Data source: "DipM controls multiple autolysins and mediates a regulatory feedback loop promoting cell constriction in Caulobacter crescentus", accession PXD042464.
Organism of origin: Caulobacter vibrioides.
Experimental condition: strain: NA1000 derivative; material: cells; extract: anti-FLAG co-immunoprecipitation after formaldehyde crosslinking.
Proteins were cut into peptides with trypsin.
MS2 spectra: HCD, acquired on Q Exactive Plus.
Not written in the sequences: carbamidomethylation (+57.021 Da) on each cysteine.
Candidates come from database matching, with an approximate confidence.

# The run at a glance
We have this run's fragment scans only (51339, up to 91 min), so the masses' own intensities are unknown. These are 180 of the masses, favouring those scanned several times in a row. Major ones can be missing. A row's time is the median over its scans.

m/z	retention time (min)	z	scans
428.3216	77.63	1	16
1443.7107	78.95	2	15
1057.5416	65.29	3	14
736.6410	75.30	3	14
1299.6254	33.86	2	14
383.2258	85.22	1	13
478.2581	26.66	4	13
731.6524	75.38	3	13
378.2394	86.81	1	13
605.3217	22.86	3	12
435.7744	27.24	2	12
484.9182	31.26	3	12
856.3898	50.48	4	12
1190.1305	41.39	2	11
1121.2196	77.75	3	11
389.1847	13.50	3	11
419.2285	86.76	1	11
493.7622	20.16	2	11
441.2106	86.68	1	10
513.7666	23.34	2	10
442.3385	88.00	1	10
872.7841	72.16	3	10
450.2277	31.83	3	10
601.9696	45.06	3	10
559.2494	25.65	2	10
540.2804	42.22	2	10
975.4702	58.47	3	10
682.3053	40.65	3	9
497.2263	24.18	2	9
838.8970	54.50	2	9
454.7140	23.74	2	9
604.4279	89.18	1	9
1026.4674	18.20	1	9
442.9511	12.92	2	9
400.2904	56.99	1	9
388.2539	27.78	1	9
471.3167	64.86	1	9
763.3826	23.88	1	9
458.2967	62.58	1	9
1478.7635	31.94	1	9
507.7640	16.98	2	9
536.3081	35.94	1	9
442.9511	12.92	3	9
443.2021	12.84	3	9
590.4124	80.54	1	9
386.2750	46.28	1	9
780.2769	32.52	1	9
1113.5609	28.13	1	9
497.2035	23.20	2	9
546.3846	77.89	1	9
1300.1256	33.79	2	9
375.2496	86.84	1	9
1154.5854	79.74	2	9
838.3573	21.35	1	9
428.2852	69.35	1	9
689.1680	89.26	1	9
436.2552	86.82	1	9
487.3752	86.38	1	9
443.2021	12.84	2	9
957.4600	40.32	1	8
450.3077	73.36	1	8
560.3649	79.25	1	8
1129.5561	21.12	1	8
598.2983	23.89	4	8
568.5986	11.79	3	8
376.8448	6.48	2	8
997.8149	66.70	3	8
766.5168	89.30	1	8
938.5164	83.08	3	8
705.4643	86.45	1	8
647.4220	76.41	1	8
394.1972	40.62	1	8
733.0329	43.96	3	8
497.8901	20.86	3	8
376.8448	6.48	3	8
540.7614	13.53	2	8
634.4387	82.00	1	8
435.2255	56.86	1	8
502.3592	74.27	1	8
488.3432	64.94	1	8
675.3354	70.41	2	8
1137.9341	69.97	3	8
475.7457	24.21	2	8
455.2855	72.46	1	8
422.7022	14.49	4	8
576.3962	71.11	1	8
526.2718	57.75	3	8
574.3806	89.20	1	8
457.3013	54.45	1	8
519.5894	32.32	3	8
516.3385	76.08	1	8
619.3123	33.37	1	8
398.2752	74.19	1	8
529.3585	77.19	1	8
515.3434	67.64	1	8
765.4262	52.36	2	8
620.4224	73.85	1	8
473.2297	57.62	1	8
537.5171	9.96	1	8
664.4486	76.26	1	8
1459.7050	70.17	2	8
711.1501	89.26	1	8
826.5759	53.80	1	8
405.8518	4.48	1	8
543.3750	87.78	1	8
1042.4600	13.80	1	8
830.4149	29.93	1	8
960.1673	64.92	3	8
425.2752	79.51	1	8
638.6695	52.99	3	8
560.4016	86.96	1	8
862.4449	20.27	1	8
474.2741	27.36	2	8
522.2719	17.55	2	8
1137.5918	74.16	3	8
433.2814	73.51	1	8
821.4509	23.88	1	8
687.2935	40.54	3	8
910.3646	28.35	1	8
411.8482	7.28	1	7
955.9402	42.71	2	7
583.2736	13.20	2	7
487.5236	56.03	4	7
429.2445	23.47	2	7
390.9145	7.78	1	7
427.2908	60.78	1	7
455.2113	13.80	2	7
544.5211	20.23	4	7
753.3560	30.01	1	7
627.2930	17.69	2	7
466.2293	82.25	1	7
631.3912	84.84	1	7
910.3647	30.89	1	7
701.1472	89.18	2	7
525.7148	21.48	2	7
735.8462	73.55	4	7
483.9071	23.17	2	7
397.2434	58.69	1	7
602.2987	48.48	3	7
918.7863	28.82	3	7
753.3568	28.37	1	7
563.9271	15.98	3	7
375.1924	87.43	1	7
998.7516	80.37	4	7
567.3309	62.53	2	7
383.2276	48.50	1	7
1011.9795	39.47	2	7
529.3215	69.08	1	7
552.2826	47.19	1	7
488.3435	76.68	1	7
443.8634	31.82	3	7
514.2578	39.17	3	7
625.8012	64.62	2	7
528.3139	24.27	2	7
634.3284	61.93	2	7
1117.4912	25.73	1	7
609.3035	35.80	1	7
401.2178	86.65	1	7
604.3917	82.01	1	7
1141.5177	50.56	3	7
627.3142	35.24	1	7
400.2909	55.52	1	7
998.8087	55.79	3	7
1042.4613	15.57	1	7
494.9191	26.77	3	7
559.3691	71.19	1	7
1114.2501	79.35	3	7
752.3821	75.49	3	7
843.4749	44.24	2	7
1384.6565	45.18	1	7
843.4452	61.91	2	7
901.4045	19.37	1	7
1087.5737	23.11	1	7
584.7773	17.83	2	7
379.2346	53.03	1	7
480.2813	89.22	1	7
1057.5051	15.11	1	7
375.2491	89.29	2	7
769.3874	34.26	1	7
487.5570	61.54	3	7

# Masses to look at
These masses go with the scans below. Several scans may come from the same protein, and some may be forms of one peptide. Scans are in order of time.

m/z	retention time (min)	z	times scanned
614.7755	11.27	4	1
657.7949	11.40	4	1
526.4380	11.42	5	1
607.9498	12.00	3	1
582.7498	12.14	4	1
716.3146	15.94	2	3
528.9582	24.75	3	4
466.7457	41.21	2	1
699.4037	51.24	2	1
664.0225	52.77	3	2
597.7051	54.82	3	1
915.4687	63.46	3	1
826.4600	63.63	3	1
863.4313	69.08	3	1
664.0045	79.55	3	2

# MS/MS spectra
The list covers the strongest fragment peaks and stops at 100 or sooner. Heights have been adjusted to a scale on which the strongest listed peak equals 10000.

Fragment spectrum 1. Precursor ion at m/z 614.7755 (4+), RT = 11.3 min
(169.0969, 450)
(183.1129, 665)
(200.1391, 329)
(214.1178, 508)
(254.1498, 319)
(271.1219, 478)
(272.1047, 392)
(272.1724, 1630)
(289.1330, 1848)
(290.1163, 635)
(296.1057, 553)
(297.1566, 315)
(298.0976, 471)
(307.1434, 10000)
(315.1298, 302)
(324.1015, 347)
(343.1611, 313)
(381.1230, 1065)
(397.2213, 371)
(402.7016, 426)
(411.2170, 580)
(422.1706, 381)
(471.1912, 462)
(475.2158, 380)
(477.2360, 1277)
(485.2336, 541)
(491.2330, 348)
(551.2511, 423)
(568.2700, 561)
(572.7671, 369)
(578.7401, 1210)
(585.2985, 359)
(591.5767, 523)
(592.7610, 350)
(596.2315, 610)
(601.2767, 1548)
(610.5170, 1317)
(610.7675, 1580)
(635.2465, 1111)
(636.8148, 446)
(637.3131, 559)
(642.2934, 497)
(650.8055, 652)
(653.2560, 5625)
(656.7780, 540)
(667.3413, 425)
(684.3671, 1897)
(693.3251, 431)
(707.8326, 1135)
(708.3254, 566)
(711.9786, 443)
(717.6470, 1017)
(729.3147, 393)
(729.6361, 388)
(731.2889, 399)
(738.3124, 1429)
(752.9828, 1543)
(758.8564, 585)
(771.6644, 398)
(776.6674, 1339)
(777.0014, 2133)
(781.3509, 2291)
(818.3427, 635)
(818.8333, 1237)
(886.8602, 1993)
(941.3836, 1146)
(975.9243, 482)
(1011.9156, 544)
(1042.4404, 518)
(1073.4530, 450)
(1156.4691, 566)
ID: KAAAENVHCYGVNTCKGSSDCK (prob. 99%)
Labelled peaks: 183.1129 (b2-NH3), 200.1391 (b2), 214.1178 (int NV), 254.1498 (b3-NH3), 289.1330 (y2-H2O), 290.1163 (y2-NH3), 296.1057 (int CY-CO), 298.0976 (int HC), 307.1434 (y2), 315.1298 (int AEN), 324.1015 (int CY), 343.1611 (int ENV), 381.1230 (int CYG), 402.7016 (b8-NH3++), 411.2170 (b8++), 422.1706 (y3), 471.1912 (y8++), 491.2330 (b9++), 568.2700 (b6-NH3), 572.7671 (b10++), 578.7401 (y10++), 585.2985 (b6), 591.5767 (y15+++), 592.7610 (b11-NH3++), 596.2315 (y5), 601.2767 (b11++), 610.5170 (precursor-NH3++++), 610.7675 (precursor-NH3++++ M+1), 635.2465 (y6-H2O), 642.2934 (b12-NH3++), 650.8055 (b12++), 653.2560 (y6), 656.7780 (y12++), 667.3413 (b7-NH3), 684.3671 (b7), 707.8326 (b13++), 729.3147 (y19+++), 738.3124 (y13++), 752.9828 (y20+++), 776.6674 (y21+++), 777.0014 (y21+++ M+1), 781.3509 (y7), 818.3427 (y14++), 886.8602 (y15++), 941.3836 (y8), 1042.4404 (y9), 1156.4691 (y10)

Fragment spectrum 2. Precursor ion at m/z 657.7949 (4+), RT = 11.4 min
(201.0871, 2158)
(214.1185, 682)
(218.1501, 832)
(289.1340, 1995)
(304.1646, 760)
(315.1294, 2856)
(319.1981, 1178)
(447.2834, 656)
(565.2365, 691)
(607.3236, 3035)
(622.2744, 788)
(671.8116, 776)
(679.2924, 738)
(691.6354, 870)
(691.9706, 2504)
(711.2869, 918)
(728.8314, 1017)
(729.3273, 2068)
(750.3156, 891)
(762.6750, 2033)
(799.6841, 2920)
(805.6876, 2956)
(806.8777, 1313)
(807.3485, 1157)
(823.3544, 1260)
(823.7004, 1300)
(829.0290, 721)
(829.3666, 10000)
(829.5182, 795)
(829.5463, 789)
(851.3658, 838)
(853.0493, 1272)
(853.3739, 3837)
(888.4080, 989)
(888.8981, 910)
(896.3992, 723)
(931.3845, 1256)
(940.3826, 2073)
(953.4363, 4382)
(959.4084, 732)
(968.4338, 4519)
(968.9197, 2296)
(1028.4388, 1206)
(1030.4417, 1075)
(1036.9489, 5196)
ID: AAAENVHCYGVNTCKGSSDCKTAK (prob. 99%)
Labelled peaks: 201.0871 (int AE), 214.1185 (b3), 218.1501 (y2), 289.1340 (int CK), 304.1646 (y5++), 315.1294 (int AEN), 319.1981 (y3), 607.3236 (y5), 622.2744 (y22++++), 671.8116 (y12++), 691.6354 (y18+++), 728.8314 (y13++), 762.6750 (y20+++), 805.6876 (y21+++), 806.8777 (y15++), 829.3666 (y22+++), 853.0493 (y23+++), 888.4080 (y16++), 953.4363 (y9), 959.4084 (y17-H2O++), 968.4338 (y17++), 1028.4388 (y18-NH3++), 1036.9489 (y18++)

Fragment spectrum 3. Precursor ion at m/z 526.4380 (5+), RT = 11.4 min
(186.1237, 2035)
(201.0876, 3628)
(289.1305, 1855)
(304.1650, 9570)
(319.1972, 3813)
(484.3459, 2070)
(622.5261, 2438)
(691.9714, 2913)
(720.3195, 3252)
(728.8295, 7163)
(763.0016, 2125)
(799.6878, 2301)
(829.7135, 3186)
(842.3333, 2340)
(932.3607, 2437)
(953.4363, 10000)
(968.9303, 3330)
Same neutral mass as scan 2, in a different charge state and at about the same time. The peaks in common include scan 2's y3, y5++, y9 and y13++.
ID: AAAENVHCYGVNTCKGSSDCKTAK (prob. 60%)
Labelled peaks: 186.1237 (a3), 201.0876 (int AE), 289.1305 (int CK), 304.1650 (y5++), 319.1972 (y3), 720.3195 (y13-NH3++), 728.8295 (y13++), 953.4363 (y9)

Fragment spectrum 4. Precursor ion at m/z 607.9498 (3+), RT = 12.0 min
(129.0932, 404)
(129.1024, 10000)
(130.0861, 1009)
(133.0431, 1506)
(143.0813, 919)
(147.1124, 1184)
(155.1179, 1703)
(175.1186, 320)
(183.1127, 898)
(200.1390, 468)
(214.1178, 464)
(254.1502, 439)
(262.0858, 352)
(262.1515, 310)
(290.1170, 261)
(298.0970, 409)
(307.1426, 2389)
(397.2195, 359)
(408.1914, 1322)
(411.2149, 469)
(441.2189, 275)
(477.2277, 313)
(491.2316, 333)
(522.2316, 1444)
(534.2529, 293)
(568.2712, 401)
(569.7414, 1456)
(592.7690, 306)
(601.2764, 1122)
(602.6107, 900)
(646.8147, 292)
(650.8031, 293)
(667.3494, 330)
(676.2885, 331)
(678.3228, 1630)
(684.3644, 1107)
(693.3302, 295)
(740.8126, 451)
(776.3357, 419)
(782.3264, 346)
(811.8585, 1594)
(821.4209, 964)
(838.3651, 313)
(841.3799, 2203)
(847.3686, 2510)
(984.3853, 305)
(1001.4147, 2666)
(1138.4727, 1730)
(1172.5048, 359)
Compared with scan 1, the neutral mass is about 634.25 Da lighter. Recurring here: that scan's b2, b7, b8++, b9++, b11++, b12++ and y2. Moved by the same mass, divided by the ion's charge: that scan's y9 to 408.1914 (y3 here), y10 to 522.2316 (y4 here), y15++ to 569.7414 (y9++ here).
ID: KAAAENVHCYGVNTCK (prob. 99%)
Labelled peaks: 129.1024 (y1-H2O), 130.0861 (y1-NH3), 133.0431 (imm(C(cam))), 143.0813 (int AA), 147.1124 (y1), 183.1127 (b2-NH3), 200.1390 (b2), 214.1178 (int NV), 254.1502 (b3-NH3), 262.0858 (int TC), 290.1170 (y2-NH3), 298.0970 (int HC), 307.1426 (y2), 408.1914 (y3), 411.2149 (b8++), 491.2316 (b9++), 522.2316 (y4), 568.2712 (b6-NH3), 569.7414 (y9++), 601.2764 (b11++), 650.8031 (b12++), 676.2885 (y11++), 678.3228 (y6), 684.3644 (b7), 740.8126 (y12++), 776.3357 (y13++), 811.8585 (y14++), 821.4209 (b8), 838.3651 (b15++), 841.3799 (y7), 847.3686 (y15++), 984.3853 (y8-NH3), 1001.4147 (y8), 1138.4727 (y9)

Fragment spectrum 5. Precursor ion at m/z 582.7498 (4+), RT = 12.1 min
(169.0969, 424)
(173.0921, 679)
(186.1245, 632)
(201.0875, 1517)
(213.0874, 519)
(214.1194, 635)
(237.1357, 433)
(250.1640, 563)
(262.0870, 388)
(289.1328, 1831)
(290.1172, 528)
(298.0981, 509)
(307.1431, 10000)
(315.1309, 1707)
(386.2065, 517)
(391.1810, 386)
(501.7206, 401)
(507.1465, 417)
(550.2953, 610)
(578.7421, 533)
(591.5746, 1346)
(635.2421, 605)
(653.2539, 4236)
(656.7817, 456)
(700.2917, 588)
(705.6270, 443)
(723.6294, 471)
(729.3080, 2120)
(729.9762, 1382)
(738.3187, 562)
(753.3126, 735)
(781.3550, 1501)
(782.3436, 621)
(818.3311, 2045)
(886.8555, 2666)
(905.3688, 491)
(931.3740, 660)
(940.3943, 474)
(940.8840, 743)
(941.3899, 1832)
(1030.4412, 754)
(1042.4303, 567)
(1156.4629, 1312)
Relative to scan 1, the neutral mass is about 128.10 Da lighter. The peaks in common include scan 1's y10, y10++, y12++, y13++, y14++, y15++, y15+++ and y19+++.
ID: AAAENVHCYGVNTCKGSSDCK (prob. 99%)
Labelled peaks: 173.0921 (int AE-CO), 186.1245 (a3), 201.0875 (int AE), 214.1194 (b3), 237.1357 (int VH), 262.0870 (int TC), 289.1328 (y2-H2O), 290.1172 (y2-NH3), 298.0981 (int HC), 307.1431 (y2), 315.1309 (int AEN), 391.1810 (y7++), 578.7421 (y10++), 591.5746 (y15+++), 635.2421 (y6-H2O), 653.2539 (y6), 656.7817 (y12++), 705.6270 (y18+++), 729.3080 (y19+++), 738.3187 (y13++), 781.3550 (y7), 818.3311 (y14++), 886.8555 (y15++), 941.3899 (y8), 1042.4303 (y9), 1156.4629 (y10)

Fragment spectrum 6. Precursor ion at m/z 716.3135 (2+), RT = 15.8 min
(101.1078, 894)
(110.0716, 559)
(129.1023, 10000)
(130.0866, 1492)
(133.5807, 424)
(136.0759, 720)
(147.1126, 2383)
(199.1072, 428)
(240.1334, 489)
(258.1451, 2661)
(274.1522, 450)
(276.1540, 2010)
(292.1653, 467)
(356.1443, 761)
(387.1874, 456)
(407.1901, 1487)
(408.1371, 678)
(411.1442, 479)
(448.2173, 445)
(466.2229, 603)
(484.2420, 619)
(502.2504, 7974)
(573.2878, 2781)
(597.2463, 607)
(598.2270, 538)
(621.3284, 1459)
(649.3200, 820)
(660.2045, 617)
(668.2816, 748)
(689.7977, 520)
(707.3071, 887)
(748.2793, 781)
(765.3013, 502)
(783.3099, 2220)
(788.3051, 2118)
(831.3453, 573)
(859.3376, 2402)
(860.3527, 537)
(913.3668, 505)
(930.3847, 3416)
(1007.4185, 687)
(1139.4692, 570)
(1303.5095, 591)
ID: no reliable match

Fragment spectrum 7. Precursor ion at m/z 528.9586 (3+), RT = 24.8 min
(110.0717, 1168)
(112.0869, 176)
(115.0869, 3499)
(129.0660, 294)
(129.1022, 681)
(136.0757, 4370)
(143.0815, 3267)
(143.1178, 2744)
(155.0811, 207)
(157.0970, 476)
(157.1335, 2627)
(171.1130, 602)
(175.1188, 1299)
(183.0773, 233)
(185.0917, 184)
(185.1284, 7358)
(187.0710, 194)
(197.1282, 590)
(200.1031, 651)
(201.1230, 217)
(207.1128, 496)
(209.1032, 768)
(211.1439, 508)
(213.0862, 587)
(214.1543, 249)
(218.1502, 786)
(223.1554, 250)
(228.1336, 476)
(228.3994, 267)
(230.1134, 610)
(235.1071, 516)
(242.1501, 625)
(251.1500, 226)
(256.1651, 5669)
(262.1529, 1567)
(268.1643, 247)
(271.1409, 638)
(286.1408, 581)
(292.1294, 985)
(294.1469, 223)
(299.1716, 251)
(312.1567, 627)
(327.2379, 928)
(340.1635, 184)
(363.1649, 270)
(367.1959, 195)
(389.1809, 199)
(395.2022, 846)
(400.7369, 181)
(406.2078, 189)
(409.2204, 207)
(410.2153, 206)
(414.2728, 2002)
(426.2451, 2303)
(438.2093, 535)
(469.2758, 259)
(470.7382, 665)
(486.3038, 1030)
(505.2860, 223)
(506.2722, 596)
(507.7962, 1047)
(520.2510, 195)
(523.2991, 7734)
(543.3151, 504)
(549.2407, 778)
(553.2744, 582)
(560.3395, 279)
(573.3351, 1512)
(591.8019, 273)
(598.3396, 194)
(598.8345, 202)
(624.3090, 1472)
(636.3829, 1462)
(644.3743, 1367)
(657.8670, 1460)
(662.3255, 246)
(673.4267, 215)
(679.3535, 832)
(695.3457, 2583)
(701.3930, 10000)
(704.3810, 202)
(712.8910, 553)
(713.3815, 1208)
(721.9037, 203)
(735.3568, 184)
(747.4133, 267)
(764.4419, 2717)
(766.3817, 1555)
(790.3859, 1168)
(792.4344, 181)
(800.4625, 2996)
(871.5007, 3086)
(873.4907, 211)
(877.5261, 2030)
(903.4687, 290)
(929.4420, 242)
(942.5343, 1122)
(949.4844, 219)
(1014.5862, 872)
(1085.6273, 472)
ID: AAQTQAHIQIPPGPR (prob. 99%)
Labelled peaks: 110.0717 (imm(H)), 112.0869 (imm(R-NH3)), 115.0869 (a2), 143.0815 (b2), 175.1188 (y1), 262.1529 (y5++), 271.1409 (b3), 409.2204 (y4-NH3), 426.2451 (y4), 438.2093 (int TQAH), 506.2722 (y5-NH3), 507.7962 (y9++), 523.2991 (y5), 543.3151 (y10++), 553.2744 (b6-H2O), 598.8345 (y11-NH3++), 636.3829 (y6), 657.8670 (y12++), 712.8910 (y13-H2O++), 713.3815 (y13-NH3++), 721.9037 (y13++), 747.4133 (y7-NH3), 764.4419 (y7), 877.5261 (y8), 949.4844 (b9), 1014.5862 (y9), 1085.6273 (y10)

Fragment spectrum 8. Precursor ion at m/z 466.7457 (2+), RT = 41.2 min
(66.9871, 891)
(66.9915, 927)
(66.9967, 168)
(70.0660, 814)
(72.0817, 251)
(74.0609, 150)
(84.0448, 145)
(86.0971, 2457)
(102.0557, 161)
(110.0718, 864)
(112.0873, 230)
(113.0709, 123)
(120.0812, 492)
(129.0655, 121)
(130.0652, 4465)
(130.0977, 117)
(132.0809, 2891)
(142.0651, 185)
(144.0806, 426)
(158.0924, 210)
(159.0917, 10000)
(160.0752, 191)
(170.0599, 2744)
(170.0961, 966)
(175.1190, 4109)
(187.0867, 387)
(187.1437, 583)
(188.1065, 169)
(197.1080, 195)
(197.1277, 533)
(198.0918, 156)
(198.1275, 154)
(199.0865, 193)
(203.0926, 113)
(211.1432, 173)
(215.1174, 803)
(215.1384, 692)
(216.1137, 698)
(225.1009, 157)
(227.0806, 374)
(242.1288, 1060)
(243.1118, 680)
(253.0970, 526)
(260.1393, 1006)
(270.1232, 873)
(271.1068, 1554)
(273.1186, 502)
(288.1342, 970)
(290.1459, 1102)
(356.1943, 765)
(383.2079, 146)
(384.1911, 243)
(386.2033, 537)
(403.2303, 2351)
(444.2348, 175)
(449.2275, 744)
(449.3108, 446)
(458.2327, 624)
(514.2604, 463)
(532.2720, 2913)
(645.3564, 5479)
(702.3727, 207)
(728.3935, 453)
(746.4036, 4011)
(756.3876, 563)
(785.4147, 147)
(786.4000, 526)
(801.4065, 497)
ID: WTLELDR (prob. 99%)
Labelled peaks: 74.0609 (imm(T)), 84.0448 (imm(E-H2O)), 86.0971 (imm(L/I)), 102.0557 (imm(E)), 112.0873 (imm(R-NH3)), 158.0924 (y1-NH3), 159.0917 (imm(W)), 175.1190 (y1), 187.1437 (int TL-CO), 197.1277 (int TL-H2O), 215.1384 (int TL), 260.1393 (a2), 270.1232 (b2-H2O), 273.1186 (y2-NH3), 288.1342 (b2), 290.1459 (y2), 383.2079 (b3-H2O), 386.2033 (y3-NH3), 403.2303 (y3), 458.2327 (precursor-NH3++), 514.2604 (y4-H2O), 532.2720 (y4), 645.3564 (y5), 728.3935 (y6-H2O), 746.4036 (y6)

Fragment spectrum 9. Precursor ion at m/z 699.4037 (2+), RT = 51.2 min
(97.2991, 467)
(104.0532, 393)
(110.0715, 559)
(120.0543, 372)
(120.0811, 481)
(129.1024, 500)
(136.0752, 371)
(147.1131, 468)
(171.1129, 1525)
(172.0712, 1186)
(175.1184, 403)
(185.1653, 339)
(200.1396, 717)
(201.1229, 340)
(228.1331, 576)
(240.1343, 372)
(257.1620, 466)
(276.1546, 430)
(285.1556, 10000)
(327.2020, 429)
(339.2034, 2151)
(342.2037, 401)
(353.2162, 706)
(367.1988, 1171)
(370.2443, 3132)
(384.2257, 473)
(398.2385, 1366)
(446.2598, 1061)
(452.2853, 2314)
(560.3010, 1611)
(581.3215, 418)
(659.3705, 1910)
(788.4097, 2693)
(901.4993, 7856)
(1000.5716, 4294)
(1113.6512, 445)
ID: LGNLVLEVNGLEK (prob. 99%)
Labelled peaks: 129.1024 (y1-H2O), 147.1131 (y1), 171.1129 (b2), 172.0712 (int GN), 200.1396 (int NL-CO), 228.1331 (int NL), 257.1620 (a3), 276.1546 (y2), 285.1556 (b3), 327.2020 (int NLV), 342.2037 (int VLE), 370.2443 (a4), 384.2257 (int GNLV), 398.2385 (b4), 446.2598 (y4), 560.3010 (y5), 659.3705 (y6), 788.4097 (y7), 901.4993 (y8), 1000.5716 (y9), 1113.6512 (y10)

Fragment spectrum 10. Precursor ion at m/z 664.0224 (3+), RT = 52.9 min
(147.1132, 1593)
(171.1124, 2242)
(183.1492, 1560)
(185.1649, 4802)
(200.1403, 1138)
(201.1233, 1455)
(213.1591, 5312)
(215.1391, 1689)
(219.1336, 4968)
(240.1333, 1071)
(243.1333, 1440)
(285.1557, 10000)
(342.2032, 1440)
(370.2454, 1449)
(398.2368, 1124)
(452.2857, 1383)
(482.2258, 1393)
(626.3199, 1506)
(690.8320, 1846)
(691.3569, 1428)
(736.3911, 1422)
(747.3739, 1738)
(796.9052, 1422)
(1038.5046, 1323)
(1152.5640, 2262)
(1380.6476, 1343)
Compared with scan 9, this peptide measures about 592.25 Da heavier. The peaks in common include that scan's b2, b3, b4 and y1. Shifted by that mass: that scan's y4 to 1038.5046 (y9 here), y5 to 1152.5640 (y10 here), y7 to 1380.6476 (y12 here).
ID: LGNLVLEVNGLEKEYGDK (prob. 99%)
Labelled peaks: 147.1132 (y1), 171.1124 (b2), 185.1649 (int LV-CO), 213.1591 (int LV), 215.1391 (int LE-CO), 243.1333 (int LE), 285.1557 (b3), 342.2032 (int VLE), 370.2454 (a4), 398.2368 (b4), 482.2258 (y4), 626.3199 (y11++), 690.8320 (y12++), 747.3739 (y13++), 796.9052 (y14++), 1038.5046 (y9), 1152.5640 (y10), 1380.6476 (y12)

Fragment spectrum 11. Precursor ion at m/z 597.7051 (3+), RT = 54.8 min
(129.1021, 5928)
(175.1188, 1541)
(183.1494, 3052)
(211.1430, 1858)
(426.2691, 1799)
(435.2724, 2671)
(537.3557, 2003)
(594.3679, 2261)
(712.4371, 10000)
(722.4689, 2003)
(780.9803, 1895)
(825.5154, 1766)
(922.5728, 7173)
ID: RVPALGKFPLPIEVVR (prob. 90%)
Labelled peaks: 175.1188 (y1), 183.1494 (int PL-CO), 211.1430 (int PL), 426.2691 (b8-H2O++), 435.2724 (b8++), 537.3557 (b5), 594.3679 (b6), 712.4371 (y6), 722.4689 (b7), 825.5154 (y7), 922.5728 (y8)

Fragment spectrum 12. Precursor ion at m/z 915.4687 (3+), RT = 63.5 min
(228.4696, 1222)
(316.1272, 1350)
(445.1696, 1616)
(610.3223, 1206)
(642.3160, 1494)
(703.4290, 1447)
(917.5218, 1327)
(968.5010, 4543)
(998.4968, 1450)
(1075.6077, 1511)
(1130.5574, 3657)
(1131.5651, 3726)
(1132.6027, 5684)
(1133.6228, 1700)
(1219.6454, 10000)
ID: DALDPNKTIWEEISGGTDVMIVGKR (prob. 90%)
Labelled peaks: 316.1272 (int WE), 445.1696 (int WEE), 610.3223 (y12++), 642.3160 (b11++), 703.4290 (y6), 917.5218 (y8), 968.5010 (b9), 1075.6077 (y10), 1132.6027 (y11), 1219.6454 (y12)

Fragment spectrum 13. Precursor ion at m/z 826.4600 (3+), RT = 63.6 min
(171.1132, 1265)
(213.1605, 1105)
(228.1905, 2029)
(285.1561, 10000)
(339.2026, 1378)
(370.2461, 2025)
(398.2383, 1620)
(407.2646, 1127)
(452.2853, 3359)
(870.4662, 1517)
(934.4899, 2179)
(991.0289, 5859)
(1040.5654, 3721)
Relative to scan 10, this peptide measures about 487.31 Da heavier. The peaks in common include scan 10's b2, b3 and b4. Shifted by that mass, divided by the ion's charge: that scan's y12++ to 934.4899 (y16++ here), y13++ to 991.0289 (y17++ here), y14++ to 1040.5654 (y18++ here).
ID: LGNLVLEVNGLEKEYGDKVLFK (prob. 90%)
Labelled peaks: 171.1132 (b2), 213.1605 (int LV), 285.1561 (b3), 370.2461 (a4), 398.2383 (b4), 407.2646 (y3), 934.4899 (y16++), 991.0289 (y17++), 1040.5654 (y18++)

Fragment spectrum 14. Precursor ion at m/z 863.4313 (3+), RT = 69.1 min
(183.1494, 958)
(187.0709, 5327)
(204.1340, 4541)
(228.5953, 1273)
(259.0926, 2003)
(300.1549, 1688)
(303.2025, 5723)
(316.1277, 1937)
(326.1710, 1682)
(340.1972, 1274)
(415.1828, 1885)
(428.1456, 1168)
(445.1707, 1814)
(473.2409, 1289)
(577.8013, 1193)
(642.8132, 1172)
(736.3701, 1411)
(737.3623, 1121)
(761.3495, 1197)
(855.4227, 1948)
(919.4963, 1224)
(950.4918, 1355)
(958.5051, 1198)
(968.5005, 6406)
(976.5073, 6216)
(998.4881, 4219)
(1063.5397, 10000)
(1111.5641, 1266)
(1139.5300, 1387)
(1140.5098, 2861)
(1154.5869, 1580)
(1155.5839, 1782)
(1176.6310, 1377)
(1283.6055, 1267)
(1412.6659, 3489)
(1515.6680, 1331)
Compared with scan 12, the neutral mass is about 156.11 Da lighter. Recurring here: that scan's b9. Moved by the same mass: that scan's y10 to 919.4963 (y9 here), y11 to 976.5073 (y10 here), y12 to 1063.5397 (y11 here).
ID: DALDPNKTIWEEISGGTDVMIVGK (prob. 90%)
Labelled peaks: 187.0709 (b2), 204.1340 (y2), 259.0926 (int EE), 300.1549 (b3), 303.2025 (y3), 316.1277 (int WE), 326.1710 (int LDP), 340.1972 (int PNK), 415.1828 (b4), 445.1707 (int WEE), 577.8013 (b10++), 736.3701 (b7-H2O), 855.4227 (b8), 919.4963 (y9), 950.4918 (b9-H2O), 958.5051 (y10-H2O), 968.5005 (b9), 976.5073 (y10), 1063.5397 (y11), 1154.5869 (b10), 1155.5839 (b10 M+1), 1176.6310 (y12), 1283.6055 (b11), 1412.6659 (b12)

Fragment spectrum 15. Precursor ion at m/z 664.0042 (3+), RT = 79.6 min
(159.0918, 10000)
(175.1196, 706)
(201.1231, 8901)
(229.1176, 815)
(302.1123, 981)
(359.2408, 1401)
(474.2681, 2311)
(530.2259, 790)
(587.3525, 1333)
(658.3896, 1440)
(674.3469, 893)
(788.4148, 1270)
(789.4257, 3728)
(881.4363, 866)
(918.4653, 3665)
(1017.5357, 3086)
ID: DLWDIDSKVEMAIDALR (prob. 99%)
Labelled peaks: 159.0918 (imm(W)), 175.1196 (y1), 201.1231 (a2), 229.1176 (b2), 302.1123 (int WD), 359.2408 (y3), 474.2681 (y4), 530.2259 (b4), 587.3525 (y5), 658.3896 (y6), 674.3469 (y12++), 788.4148 (y14++), 789.4257 (y7), 881.4363 (y15++), 918.4653 (y8), 1017.5357 (y9)

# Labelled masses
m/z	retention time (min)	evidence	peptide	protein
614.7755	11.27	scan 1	KAAAENVHCYGVNTCKGSSDCK	Silver efflux pump (A0A0H3CDN1)
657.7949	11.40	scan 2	AAAENVHCYGVNTCKGSSDCKTAK	Silver efflux pump (A0A0H3CDN1)
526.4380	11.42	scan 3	AAAENVHCYGVNTCKGSSDCKTAK (uncertain)	Silver efflux pump (A0A0H3CDN1), if the peptide is right
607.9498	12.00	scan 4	KAAAENVHCYGVNTCK	Silver efflux pump (A0A0H3CDN1)
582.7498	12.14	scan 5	AAAENVHCYGVNTCKGSSDCK	Silver efflux pump (A0A0H3CDN1)
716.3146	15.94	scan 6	unknown	-
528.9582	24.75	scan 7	AAQTQAHIQIPPGPR	ettA
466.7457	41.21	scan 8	WTLELDR	ettA
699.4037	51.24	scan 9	LGNLVLEVNGLEK	ettA
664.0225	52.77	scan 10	LGNLVLEVNGLEKEYGDK	ettA
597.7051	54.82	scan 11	RVPALGKFPLPIEVVR	rpiA
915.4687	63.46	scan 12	DALDPNKTIWEEISGGTDVMIVGKR	ettA
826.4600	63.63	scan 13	LGNLVLEVNGLEKEYGDKVLFK	ettA
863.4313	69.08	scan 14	DALDPNKTIWEEISGGTDVMIVGK	ettA
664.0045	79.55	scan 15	DLWDIDSKVEMAIDALR	ettA

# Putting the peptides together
- Scans 1, 2, 4 and 5: 4 peptides of Silver efflux pump (CCNA_03001, A0A0H3CDN1). These scans cover residues 37-61 of its 94 residues. Scan 3 may belong here too.
- Scans 7, 8, 9, 10, 12, 13, 14 and 15: 8 peptides of Energy-dependent translational throttle protein EttA (ettA, A0A0H3CA59). These scans cover residues 134-150, 226-232, 304-340 and 396-420 of its 555 residues.